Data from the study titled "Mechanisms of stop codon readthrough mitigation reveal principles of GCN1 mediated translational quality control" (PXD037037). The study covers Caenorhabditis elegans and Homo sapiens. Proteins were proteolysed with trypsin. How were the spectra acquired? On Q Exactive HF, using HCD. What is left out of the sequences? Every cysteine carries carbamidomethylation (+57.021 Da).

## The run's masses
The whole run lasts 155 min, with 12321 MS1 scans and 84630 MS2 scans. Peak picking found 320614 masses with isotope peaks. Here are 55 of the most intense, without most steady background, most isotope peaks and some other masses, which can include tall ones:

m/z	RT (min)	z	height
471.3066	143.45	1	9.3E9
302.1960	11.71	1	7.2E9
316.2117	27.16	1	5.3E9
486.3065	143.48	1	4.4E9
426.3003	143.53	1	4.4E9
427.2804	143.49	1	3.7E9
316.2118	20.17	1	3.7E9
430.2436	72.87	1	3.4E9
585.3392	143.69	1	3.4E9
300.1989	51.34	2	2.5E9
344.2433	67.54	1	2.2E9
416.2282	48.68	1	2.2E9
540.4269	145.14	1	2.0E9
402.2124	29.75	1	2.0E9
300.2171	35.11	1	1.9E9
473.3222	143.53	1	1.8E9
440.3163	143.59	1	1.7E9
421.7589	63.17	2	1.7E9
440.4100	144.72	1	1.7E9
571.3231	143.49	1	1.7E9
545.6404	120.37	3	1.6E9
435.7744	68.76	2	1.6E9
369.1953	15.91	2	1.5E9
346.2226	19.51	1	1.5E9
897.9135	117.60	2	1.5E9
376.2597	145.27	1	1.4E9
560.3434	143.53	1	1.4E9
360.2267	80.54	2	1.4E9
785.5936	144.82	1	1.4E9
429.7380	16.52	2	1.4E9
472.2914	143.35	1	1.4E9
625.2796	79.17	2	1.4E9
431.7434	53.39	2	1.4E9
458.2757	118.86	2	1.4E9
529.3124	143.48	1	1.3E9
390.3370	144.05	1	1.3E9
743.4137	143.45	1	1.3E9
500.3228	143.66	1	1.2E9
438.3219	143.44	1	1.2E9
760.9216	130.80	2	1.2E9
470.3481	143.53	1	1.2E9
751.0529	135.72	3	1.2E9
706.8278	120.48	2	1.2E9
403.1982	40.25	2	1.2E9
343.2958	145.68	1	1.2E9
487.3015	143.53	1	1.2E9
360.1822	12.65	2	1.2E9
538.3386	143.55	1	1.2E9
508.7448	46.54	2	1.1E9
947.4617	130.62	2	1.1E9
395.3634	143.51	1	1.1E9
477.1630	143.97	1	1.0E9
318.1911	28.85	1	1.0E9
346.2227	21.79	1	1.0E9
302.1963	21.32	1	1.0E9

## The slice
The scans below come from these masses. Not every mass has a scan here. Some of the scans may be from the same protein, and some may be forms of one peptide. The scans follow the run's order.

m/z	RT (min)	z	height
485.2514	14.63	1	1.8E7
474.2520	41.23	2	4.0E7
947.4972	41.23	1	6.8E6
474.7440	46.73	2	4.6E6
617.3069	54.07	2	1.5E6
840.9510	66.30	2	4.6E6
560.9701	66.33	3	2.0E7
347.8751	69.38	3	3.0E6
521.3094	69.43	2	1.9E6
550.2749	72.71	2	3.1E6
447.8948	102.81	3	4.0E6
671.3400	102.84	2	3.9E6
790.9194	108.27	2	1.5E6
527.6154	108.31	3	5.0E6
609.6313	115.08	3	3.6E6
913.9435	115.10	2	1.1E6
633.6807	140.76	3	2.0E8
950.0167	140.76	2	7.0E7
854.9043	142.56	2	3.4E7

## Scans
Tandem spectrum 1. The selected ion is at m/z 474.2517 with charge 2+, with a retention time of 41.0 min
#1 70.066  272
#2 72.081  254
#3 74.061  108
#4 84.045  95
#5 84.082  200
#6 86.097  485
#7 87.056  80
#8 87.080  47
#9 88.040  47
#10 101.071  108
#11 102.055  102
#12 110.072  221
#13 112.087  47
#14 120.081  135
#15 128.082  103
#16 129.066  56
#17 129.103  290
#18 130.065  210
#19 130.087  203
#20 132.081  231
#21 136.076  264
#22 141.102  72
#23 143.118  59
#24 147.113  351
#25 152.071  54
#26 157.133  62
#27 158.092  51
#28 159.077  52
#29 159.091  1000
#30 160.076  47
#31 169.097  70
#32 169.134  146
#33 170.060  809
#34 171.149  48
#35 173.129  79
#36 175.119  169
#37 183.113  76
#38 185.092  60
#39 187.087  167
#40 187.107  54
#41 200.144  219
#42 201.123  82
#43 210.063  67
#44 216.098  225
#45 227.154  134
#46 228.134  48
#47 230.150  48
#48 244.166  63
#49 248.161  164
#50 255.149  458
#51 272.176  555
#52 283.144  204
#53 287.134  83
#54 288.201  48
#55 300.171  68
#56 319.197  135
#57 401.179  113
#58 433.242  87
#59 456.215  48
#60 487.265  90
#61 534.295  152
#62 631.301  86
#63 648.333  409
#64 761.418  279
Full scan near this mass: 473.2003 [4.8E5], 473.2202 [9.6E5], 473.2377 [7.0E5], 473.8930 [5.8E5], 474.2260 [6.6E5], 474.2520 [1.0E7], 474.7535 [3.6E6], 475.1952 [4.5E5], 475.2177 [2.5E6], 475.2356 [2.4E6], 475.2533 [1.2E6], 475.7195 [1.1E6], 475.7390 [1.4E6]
What each peak is:
74.061 imm(T)
84.082 imm(K-NH3)
86.097 imm(L/I)
87.056 imm(N)
129.103 y1-H2O
130.087 y1-NH3
147.113 y1
159.091 imm(W)
230.150 y2-H2O
248.161 y2
272.176 a2
287.134 int. TNA
300.171 b2
319.197 y3
401.179 int. NTNA
433.242 y4
631.301 y6-NH3
648.333 y6
761.418 y7
Ranking:
1. WLNTNATK, almost certain
Source protein: Adenosylhomocysteinase (ahcy-1, P27604)

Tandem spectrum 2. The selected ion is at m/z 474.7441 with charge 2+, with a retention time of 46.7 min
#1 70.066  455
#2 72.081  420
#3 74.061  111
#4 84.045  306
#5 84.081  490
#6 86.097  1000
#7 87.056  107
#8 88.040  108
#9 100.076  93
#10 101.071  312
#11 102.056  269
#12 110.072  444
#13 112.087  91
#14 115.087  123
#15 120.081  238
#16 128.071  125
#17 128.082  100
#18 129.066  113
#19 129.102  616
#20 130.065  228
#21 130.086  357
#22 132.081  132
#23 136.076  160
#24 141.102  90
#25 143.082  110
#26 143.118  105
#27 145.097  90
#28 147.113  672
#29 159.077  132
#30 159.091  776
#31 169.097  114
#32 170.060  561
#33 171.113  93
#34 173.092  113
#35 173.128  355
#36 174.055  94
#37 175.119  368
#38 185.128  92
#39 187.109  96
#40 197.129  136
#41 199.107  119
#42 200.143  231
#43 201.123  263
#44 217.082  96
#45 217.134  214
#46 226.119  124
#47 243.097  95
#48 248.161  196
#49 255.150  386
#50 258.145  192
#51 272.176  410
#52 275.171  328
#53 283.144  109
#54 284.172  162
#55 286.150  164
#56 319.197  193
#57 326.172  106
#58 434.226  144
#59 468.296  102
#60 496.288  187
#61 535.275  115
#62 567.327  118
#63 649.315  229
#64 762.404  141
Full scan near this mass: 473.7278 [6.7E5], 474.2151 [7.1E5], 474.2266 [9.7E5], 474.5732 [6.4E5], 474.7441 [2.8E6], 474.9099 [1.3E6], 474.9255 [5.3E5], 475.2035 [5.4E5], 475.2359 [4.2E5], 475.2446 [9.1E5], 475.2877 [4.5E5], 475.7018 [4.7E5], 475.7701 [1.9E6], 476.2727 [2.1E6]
Relative to scan 1, the neutral mass is about 0.98 Da heavier. The peaks in common include scan 1's y1, y2 and y3. Shifted by that mass: scan 1's y4 to 434.226, y6 to 649.315, y7 to 762.404.
What each peak is:
74.061 imm(T)
84.081 imm(K-NH3)
86.097 imm(L/I)
87.056 imm(N)
129.102 y1-H2O
130.086 y1-NH3
147.113 y1
159.091 imm(W)
248.161 y2
272.176 a2
319.197 y3
434.226 y4
535.275 y5
649.315 y6
762.404 y7
Ranking:
1. WLNTN[Deamidated]ATK, almost certain
Source protein: Adenosylhomocysteinase (ahcy-1, P27604)

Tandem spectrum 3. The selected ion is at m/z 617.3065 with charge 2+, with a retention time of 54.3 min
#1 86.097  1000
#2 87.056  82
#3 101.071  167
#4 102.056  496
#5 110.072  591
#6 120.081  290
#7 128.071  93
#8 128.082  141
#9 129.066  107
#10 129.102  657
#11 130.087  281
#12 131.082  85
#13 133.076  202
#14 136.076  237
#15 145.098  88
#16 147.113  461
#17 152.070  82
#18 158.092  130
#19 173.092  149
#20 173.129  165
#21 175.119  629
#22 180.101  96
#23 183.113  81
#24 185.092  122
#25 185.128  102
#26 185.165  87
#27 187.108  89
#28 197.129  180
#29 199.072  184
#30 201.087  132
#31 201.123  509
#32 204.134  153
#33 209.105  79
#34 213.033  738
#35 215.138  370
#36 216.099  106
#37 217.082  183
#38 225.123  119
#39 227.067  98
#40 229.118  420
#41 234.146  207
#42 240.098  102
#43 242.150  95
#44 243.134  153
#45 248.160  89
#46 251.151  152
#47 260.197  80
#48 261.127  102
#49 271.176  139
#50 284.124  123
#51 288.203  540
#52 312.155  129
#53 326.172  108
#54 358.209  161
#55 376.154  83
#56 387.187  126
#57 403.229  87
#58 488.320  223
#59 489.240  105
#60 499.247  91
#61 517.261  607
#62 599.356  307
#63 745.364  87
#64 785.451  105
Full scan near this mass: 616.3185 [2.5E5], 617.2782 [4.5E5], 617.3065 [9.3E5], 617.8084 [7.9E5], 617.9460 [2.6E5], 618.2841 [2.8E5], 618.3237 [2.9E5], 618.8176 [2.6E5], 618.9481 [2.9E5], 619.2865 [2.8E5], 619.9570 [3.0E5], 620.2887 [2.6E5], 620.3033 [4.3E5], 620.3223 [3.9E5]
What each peak is: none
Ranking: unidentified

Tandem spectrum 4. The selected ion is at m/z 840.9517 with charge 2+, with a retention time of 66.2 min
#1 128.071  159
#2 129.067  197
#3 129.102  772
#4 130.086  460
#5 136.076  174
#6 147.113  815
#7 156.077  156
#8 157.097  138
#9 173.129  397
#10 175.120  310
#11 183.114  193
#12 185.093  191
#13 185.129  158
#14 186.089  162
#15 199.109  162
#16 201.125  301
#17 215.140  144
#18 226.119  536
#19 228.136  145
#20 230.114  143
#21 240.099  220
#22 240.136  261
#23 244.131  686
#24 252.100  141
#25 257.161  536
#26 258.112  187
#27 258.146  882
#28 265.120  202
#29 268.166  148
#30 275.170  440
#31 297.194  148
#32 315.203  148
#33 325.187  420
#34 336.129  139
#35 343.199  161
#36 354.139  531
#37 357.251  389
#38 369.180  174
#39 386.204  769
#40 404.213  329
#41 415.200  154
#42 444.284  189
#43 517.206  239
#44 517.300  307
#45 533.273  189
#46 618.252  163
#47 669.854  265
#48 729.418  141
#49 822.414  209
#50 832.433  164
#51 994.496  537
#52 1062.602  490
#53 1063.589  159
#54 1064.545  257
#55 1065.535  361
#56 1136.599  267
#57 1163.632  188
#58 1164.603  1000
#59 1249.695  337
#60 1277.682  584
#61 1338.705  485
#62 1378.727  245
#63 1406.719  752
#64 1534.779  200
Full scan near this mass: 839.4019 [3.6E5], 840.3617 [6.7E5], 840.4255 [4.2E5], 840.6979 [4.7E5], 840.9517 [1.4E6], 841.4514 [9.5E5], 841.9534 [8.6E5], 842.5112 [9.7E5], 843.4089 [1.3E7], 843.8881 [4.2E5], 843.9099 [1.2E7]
What each peak is:
129.102 y1-H2O
130.086 y1-NH3
147.113 y1
173.129 int. TV-CO
183.114 int. TV-H2O
201.125 int. TV
226.119 b3-H2O
244.131 b3
257.161 y2-H2O
258.146 y2-NH3
275.170 y2
315.203 a4
325.187 b4-H2O
343.199 b4
386.204 y3-H2O
404.213 y3
517.300 y4
533.273 b11++
669.854 y12++
832.433 prec-NH3++
994.496 b10
1065.535 b11
1164.603 b12
1249.695 a13
1277.682 b13
1338.705 y12
1378.727 a14
1406.719 b14
1534.779 b15
Ranking:
1. AATVPDRAPDAVIEQK, almost certain
Source protein: MaoC-like domain-containing protein (maoc-1, Q19058)

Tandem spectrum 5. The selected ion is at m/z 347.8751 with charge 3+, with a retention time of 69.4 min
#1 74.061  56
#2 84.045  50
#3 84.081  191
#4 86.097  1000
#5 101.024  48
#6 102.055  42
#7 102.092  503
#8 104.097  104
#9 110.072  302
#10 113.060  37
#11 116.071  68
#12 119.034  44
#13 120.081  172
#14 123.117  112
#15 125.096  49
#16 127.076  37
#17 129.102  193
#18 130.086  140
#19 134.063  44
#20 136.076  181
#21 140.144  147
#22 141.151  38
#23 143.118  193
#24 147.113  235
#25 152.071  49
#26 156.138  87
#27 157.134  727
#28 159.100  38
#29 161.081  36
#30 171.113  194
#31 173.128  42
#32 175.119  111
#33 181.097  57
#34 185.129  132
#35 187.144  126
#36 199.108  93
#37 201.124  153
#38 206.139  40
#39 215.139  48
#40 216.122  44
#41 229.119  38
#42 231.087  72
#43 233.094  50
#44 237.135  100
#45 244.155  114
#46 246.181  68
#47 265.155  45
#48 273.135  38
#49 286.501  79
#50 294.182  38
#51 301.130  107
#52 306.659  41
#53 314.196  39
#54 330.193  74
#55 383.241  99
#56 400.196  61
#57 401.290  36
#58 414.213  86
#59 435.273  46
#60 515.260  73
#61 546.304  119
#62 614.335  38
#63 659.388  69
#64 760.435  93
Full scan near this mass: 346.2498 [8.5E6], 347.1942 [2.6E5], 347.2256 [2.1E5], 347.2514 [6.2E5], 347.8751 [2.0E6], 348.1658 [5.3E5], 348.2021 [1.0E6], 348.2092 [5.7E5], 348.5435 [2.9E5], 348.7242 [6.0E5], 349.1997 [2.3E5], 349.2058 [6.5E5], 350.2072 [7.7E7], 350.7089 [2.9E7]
What each peak is:
74.061 y1++
84.081 imm(K-NH3)
86.097 imm(L/I)
110.072 imm(H)
129.102 y1-H2O
130.086 y1-NH3
136.076 imm(Y)
147.113 y1
157.134 a2
171.113 int. PT-CO
181.097 int. PT-H2O
185.129 b2
187.144 int. TI-CO
199.108 int. PT
215.139 int. TI
237.135 int. HV
246.181 y2
273.135 int. YH-CO
286.501 y7+++
301.130 int. YH
383.241 y3
400.196 int. YHV
414.213 int. IYH
515.260 int. TIYH
546.304 y4
760.435 y6
Ranking:
1. ALPTIYHVK, almost certain
Source protein: Thioredoxin-related transmembrane protein 1 (dpy-11, G5EC91)

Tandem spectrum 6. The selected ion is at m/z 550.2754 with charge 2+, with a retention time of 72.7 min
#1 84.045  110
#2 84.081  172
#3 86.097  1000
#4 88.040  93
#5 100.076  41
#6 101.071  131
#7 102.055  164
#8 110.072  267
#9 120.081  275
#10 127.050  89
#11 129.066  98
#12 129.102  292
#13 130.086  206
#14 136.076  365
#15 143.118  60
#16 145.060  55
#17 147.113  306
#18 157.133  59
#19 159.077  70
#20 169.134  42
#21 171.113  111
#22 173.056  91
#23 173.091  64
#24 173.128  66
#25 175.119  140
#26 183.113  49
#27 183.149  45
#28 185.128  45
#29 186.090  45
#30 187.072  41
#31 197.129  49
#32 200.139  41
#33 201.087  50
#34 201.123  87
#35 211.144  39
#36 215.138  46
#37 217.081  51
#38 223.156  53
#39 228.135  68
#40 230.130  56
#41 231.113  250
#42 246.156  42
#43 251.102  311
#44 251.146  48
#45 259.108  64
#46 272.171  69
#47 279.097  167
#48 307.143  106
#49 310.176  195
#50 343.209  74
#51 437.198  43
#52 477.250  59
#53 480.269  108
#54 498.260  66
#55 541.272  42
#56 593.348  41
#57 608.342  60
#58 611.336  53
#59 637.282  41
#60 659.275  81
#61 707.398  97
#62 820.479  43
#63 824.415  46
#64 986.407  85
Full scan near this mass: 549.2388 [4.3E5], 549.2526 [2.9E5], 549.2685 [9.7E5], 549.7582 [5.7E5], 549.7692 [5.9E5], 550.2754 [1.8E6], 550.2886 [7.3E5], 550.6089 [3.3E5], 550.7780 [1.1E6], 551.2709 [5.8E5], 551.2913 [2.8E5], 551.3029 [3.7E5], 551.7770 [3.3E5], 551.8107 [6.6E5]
What each peak is:
84.045 imm(Q-NH3)
84.081 imm(K-NH3)
86.097 imm(L/I)
88.040 imm(D)
101.071 a1
120.081 imm(F)
129.102 y1-H2O
130.086 y1-NH3
136.076 imm(Y)
147.113 y1
259.108 b2-NH3
310.176 y2
541.272 prec-H2O++
608.342 y5
659.275 b6-H2O
824.415 y7
Ranking:
1. QFDTANLYK, almost certain
Source protein: NADP-dependent oxidoreductase domain-containing protein (CELE_K07C5.2, Q21274)

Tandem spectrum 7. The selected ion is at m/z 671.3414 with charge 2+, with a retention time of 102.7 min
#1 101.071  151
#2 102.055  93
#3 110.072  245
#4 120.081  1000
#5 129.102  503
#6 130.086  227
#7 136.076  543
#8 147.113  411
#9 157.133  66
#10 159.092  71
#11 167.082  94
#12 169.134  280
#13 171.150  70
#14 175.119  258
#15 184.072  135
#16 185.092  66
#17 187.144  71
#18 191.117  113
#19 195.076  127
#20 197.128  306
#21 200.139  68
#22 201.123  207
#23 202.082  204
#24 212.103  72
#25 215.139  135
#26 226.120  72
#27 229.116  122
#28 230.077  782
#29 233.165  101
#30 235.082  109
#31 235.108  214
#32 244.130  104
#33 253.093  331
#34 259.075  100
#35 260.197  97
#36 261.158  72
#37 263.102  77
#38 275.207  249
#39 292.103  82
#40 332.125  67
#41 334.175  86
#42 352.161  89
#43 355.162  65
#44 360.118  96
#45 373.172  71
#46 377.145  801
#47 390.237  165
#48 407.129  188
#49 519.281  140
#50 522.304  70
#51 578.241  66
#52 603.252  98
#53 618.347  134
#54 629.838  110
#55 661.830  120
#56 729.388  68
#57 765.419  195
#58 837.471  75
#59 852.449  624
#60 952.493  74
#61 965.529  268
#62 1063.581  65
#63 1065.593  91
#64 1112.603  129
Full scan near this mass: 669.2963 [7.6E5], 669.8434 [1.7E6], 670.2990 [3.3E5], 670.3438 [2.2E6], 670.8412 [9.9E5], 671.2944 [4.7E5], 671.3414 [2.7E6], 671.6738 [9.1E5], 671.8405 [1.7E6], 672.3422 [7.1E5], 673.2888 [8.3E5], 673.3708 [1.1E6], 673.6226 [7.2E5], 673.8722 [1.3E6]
What each peak is:
102.055 imm(E)
120.081 imm(F)
129.102 y1-H2O
130.086 y1-NH3
147.113 y1
201.123 int. IS
202.082 a2
230.077 b2
233.165 int. FI-CO
235.108 int. SF
244.130 int. DK
261.158 int. FI
263.102 int. DF
275.207 y2
334.175 int. SFV
355.162 int. EDK-H2O
360.118 b3-NH3
373.172 int. EDK
377.145 b3
390.237 y3
519.281 y4
618.347 y5
765.419 y6
852.449 y7
965.529 y8
1112.603 y9
Ranking:
1. NDFISFVEDKK, almost certain
Source protein: Thioredoxin-related transmembrane protein 1 (dpy-11, G5EC91)

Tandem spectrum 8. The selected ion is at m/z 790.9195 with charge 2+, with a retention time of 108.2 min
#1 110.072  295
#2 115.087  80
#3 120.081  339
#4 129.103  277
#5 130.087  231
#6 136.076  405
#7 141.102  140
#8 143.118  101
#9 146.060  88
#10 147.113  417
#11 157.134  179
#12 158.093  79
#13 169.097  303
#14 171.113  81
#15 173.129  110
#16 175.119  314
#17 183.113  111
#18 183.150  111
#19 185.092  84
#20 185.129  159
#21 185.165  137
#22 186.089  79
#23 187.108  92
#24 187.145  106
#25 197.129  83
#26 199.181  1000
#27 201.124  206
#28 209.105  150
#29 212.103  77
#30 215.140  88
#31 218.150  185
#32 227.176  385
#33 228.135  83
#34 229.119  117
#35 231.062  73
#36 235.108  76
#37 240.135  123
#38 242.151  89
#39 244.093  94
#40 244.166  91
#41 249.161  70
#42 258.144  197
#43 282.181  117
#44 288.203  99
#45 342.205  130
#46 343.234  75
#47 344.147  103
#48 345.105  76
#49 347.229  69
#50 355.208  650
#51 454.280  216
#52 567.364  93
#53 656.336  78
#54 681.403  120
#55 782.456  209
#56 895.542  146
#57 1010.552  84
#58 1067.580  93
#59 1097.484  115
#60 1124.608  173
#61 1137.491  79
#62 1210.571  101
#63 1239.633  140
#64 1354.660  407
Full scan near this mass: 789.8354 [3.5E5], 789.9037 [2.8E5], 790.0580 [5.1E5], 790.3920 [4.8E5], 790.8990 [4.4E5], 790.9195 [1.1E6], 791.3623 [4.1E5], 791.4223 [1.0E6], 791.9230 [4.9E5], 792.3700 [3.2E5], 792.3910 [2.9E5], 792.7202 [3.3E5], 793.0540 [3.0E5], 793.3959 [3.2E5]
What each peak is:
110.072 imm(H)
129.103 y1-H2O
130.087 y1-NH3
147.113 y1
187.145 int. LT-CO
197.129 int. LT-H2O
199.181 a2
201.124 y2-NH3
209.105 int. HA
215.140 int. LT
218.150 y2
227.176 b2
228.135 int. NL
229.119 int. LD
231.062 int. DD
342.205 b3
344.147 int. LDD
345.105 int. DDGG
355.208 y3
454.280 y4
567.364 y5
681.403 y6
782.456 y7
895.542 y8
1010.552 y9
1067.580 y10
1124.608 y11
1239.633 y12
1354.660 y13
Ranking:
1. ILDDGGDLTNLVHAK, almost certain
Source protein: Adenosylhomocysteinase (ahcy-1, P27604)

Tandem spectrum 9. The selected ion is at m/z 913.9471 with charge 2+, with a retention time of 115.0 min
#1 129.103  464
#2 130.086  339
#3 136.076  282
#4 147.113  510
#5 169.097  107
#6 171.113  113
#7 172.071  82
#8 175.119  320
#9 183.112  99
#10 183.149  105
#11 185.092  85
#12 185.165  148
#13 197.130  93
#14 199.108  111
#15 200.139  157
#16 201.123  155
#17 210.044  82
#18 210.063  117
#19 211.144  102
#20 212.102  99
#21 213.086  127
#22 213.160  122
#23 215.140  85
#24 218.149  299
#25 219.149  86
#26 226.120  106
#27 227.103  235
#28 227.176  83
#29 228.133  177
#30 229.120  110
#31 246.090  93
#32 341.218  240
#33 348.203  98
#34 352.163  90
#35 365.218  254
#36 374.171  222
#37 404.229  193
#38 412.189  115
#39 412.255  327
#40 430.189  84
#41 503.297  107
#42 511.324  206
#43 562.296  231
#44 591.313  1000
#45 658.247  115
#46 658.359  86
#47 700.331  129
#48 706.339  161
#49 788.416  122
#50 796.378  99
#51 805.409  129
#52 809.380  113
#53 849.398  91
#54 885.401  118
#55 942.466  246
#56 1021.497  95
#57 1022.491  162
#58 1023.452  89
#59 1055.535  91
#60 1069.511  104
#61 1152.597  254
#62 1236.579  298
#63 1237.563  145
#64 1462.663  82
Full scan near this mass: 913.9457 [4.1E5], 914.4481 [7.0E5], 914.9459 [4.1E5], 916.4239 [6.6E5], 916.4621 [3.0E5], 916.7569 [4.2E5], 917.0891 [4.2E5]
What each peak is:
129.103 y1-H2O
130.086 y1-NH3
147.113 y1
171.113 b2
183.149 int. PL-CO
185.092 int. DP-CO
199.108 int. PE-CO
200.139 y2-H2O
201.123 y2-NH3
211.144 int. PL
212.102 int. NP
213.086 int. DP
218.149 y2
227.103 int. PE
246.090 int. MN
348.203 int. PLH
352.163 int. HVD
365.218 y3
374.171 int. PEF
412.189 b5-H2O
430.189 b5
562.296 int. PLHVD
591.313 y5
658.247 b7-NH3
706.339 y6
805.409 y7
885.401 b9
942.466 y8
1055.535 y9
1152.597 y10
1236.579 b12
1462.663 b14
Ranking:
1. LGSGDMNPLHVDPEFAK, almost certain
Source protein: MaoC-like domain-containing protein (maoc-1, Q19058)

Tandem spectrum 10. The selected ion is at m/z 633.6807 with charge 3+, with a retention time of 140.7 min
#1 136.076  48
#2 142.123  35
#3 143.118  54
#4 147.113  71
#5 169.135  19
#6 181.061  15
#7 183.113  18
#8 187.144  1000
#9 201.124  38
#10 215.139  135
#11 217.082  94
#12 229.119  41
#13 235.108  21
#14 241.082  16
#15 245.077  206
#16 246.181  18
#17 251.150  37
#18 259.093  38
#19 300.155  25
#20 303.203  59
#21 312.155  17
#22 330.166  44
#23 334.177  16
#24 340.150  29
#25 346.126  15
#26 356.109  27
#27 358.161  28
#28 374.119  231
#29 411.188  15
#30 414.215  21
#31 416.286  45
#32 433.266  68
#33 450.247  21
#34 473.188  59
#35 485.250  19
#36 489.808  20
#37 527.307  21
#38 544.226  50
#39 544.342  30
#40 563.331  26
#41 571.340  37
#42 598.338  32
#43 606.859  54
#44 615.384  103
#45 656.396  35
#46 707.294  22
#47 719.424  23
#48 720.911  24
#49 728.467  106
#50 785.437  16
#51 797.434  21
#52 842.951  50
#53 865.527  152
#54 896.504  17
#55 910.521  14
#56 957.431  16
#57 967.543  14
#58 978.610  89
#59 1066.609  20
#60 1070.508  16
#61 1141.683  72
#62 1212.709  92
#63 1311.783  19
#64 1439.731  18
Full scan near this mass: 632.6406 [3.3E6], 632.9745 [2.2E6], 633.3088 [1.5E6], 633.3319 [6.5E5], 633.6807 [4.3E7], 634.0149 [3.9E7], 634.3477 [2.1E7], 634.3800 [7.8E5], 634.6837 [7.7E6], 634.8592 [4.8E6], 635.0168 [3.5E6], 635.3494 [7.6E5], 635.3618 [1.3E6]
What each peak is:
136.076 imm(Y)
147.113 y1
187.144 a2
201.124 int. LD-CO
215.139 b2
217.082 int. DE-CO
229.119 int. LD
235.108 int. AY
241.082 int. EE-H2O
245.077 int. DE
246.181 y2
251.150 int. LH
259.093 int. EE
300.155 int. EVA
303.203 y3
312.155 b3-H2O
330.166 b3
334.177 int. VAY
340.150 int. LDE-H2O
356.109 int. DEE-H2O
358.161 int. LDE
374.119 int. DEE
414.215 int. YLH
416.286 y4
433.266 y8++
450.247 int. HLAQ
473.188 int. DEEV
485.250 int. AYLH
489.808 y9++
544.342 y5
571.340 y10++
606.859 y11++
615.384 y6
656.396 y12++
720.911 y13++
728.467 y7
785.437 y14++
842.951 y15++
865.527 y8
978.610 y9
1141.683 y10
1212.709 y11
1311.783 y12
Ranking:
1. TLDEEVAYLHLAQLGVK, almost certain
Source protein: Adenosylhomocysteinase (ahcy-1, P27604)

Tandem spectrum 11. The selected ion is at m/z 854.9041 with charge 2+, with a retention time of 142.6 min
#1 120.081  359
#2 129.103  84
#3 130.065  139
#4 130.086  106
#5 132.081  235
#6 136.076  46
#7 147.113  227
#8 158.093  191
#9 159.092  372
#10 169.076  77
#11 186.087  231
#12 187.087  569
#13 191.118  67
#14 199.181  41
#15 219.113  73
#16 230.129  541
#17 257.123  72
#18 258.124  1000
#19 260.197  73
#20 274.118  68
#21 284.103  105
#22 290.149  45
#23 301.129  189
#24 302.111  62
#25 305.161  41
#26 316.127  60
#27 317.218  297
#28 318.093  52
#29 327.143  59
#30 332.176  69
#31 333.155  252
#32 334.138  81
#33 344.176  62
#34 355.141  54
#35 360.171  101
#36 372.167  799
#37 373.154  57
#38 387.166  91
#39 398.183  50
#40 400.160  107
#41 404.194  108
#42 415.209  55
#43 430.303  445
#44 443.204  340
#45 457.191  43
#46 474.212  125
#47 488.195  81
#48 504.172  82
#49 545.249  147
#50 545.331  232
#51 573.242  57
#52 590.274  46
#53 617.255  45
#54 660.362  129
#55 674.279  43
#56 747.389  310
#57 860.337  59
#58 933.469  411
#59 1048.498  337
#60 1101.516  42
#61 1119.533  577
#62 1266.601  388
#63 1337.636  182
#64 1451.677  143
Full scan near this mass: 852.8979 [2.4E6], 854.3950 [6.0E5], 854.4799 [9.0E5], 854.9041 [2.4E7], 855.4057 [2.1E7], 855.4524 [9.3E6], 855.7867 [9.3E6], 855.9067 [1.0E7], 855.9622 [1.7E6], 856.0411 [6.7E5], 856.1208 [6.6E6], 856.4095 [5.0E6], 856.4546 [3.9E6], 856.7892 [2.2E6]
What each peak is:
120.081 imm(F)
129.103 y1-H2O
130.086 y1-NH3
147.113 y1
158.093 int. NA-CO
159.092 imm(W)
186.087 int. NA
191.118 int. AF-CO
219.113 int. AF
230.129 a2
258.124 b2
260.197 y2
274.118 int. WS
290.149 int. AFA
301.129 int. WN
302.111 int. DW
317.218 y3
318.093 int. SDD
333.155 int. NAF
334.138 int. FAD
344.176 a3
355.141 b3-NH3
372.167 b3
373.154 int. ADW
404.194 int. NAFA
415.209 a4
430.303 y4
443.204 b4
504.172 int. DWSD
545.331 y5
573.242 b5-NH3
590.274 b5
660.362 y6
747.389 y7
933.469 y8
1048.498 y9
1101.516 y10-H2O
1119.533 y10
1266.601 y11
1337.636 y12
1451.677 y13
Ranking:
1. AWNAFADWSDDLGIK, almost certain
Source protein: Thioredoxin-related transmembrane protein 1 (dpy-11, G5EC91)

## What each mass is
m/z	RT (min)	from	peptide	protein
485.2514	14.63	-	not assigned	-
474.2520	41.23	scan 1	WLNTNATK	ahcy-1
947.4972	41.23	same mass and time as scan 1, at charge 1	WLNTNATK	ahcy-1
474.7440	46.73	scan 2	WLNTN[Deamidated]ATK	ahcy-1
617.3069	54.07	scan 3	not assigned	-
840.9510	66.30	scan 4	AATVPDRAPDAVIEQK	maoc-1
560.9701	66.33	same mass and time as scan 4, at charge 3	AATVPDRAPDAVIEQK	maoc-1
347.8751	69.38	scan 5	ALPTIYHVK	dpy-11
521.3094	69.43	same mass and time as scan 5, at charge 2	ALPTIYHVK	dpy-11
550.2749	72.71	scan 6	QFDTANLYK	NADP-dependent oxidoreductase domain-containing protein (Q21274)
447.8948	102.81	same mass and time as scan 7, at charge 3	NDFISFVEDKK	dpy-11
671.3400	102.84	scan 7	NDFISFVEDKK	dpy-11
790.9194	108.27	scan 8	ILDDGGDLTNLVHAK	ahcy-1
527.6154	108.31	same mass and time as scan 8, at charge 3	ILDDGGDLTNLVHAK	ahcy-1
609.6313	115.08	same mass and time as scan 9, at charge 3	LGSGDMNPLHVDPEFAK	maoc-1
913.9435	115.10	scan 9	LGSGDMNPLHVDPEFAK	maoc-1
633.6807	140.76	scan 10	TLDEEVAYLHLAQLGVK	ahcy-1
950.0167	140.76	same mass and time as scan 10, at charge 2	TLDEEVAYLHLAQLGVK	ahcy-1
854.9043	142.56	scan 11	AWNAFADWSDDLGIK	dpy-11

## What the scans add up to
- Scans 1, 2, 8 and 10: 3 peptides of Adenosylhomocysteinase (ahcy-1, P27604). These scans cover residues 130-144, 312-319 and 394-410 of its 437 residues.
- Scans 4 and 9: 2 peptides of MaoC-like domain-containing protein (maoc-1, Q19058). These scans cover residues 156-171 and 182-198 of its 298 residues.
- Scans 5, 7 and 11: 3 peptides of Thioredoxin-related transmembrane protein 1 (dpy-11, G5EC91). These scans cover residues 60-74, 94-102 and 116-126 of its 246 residues.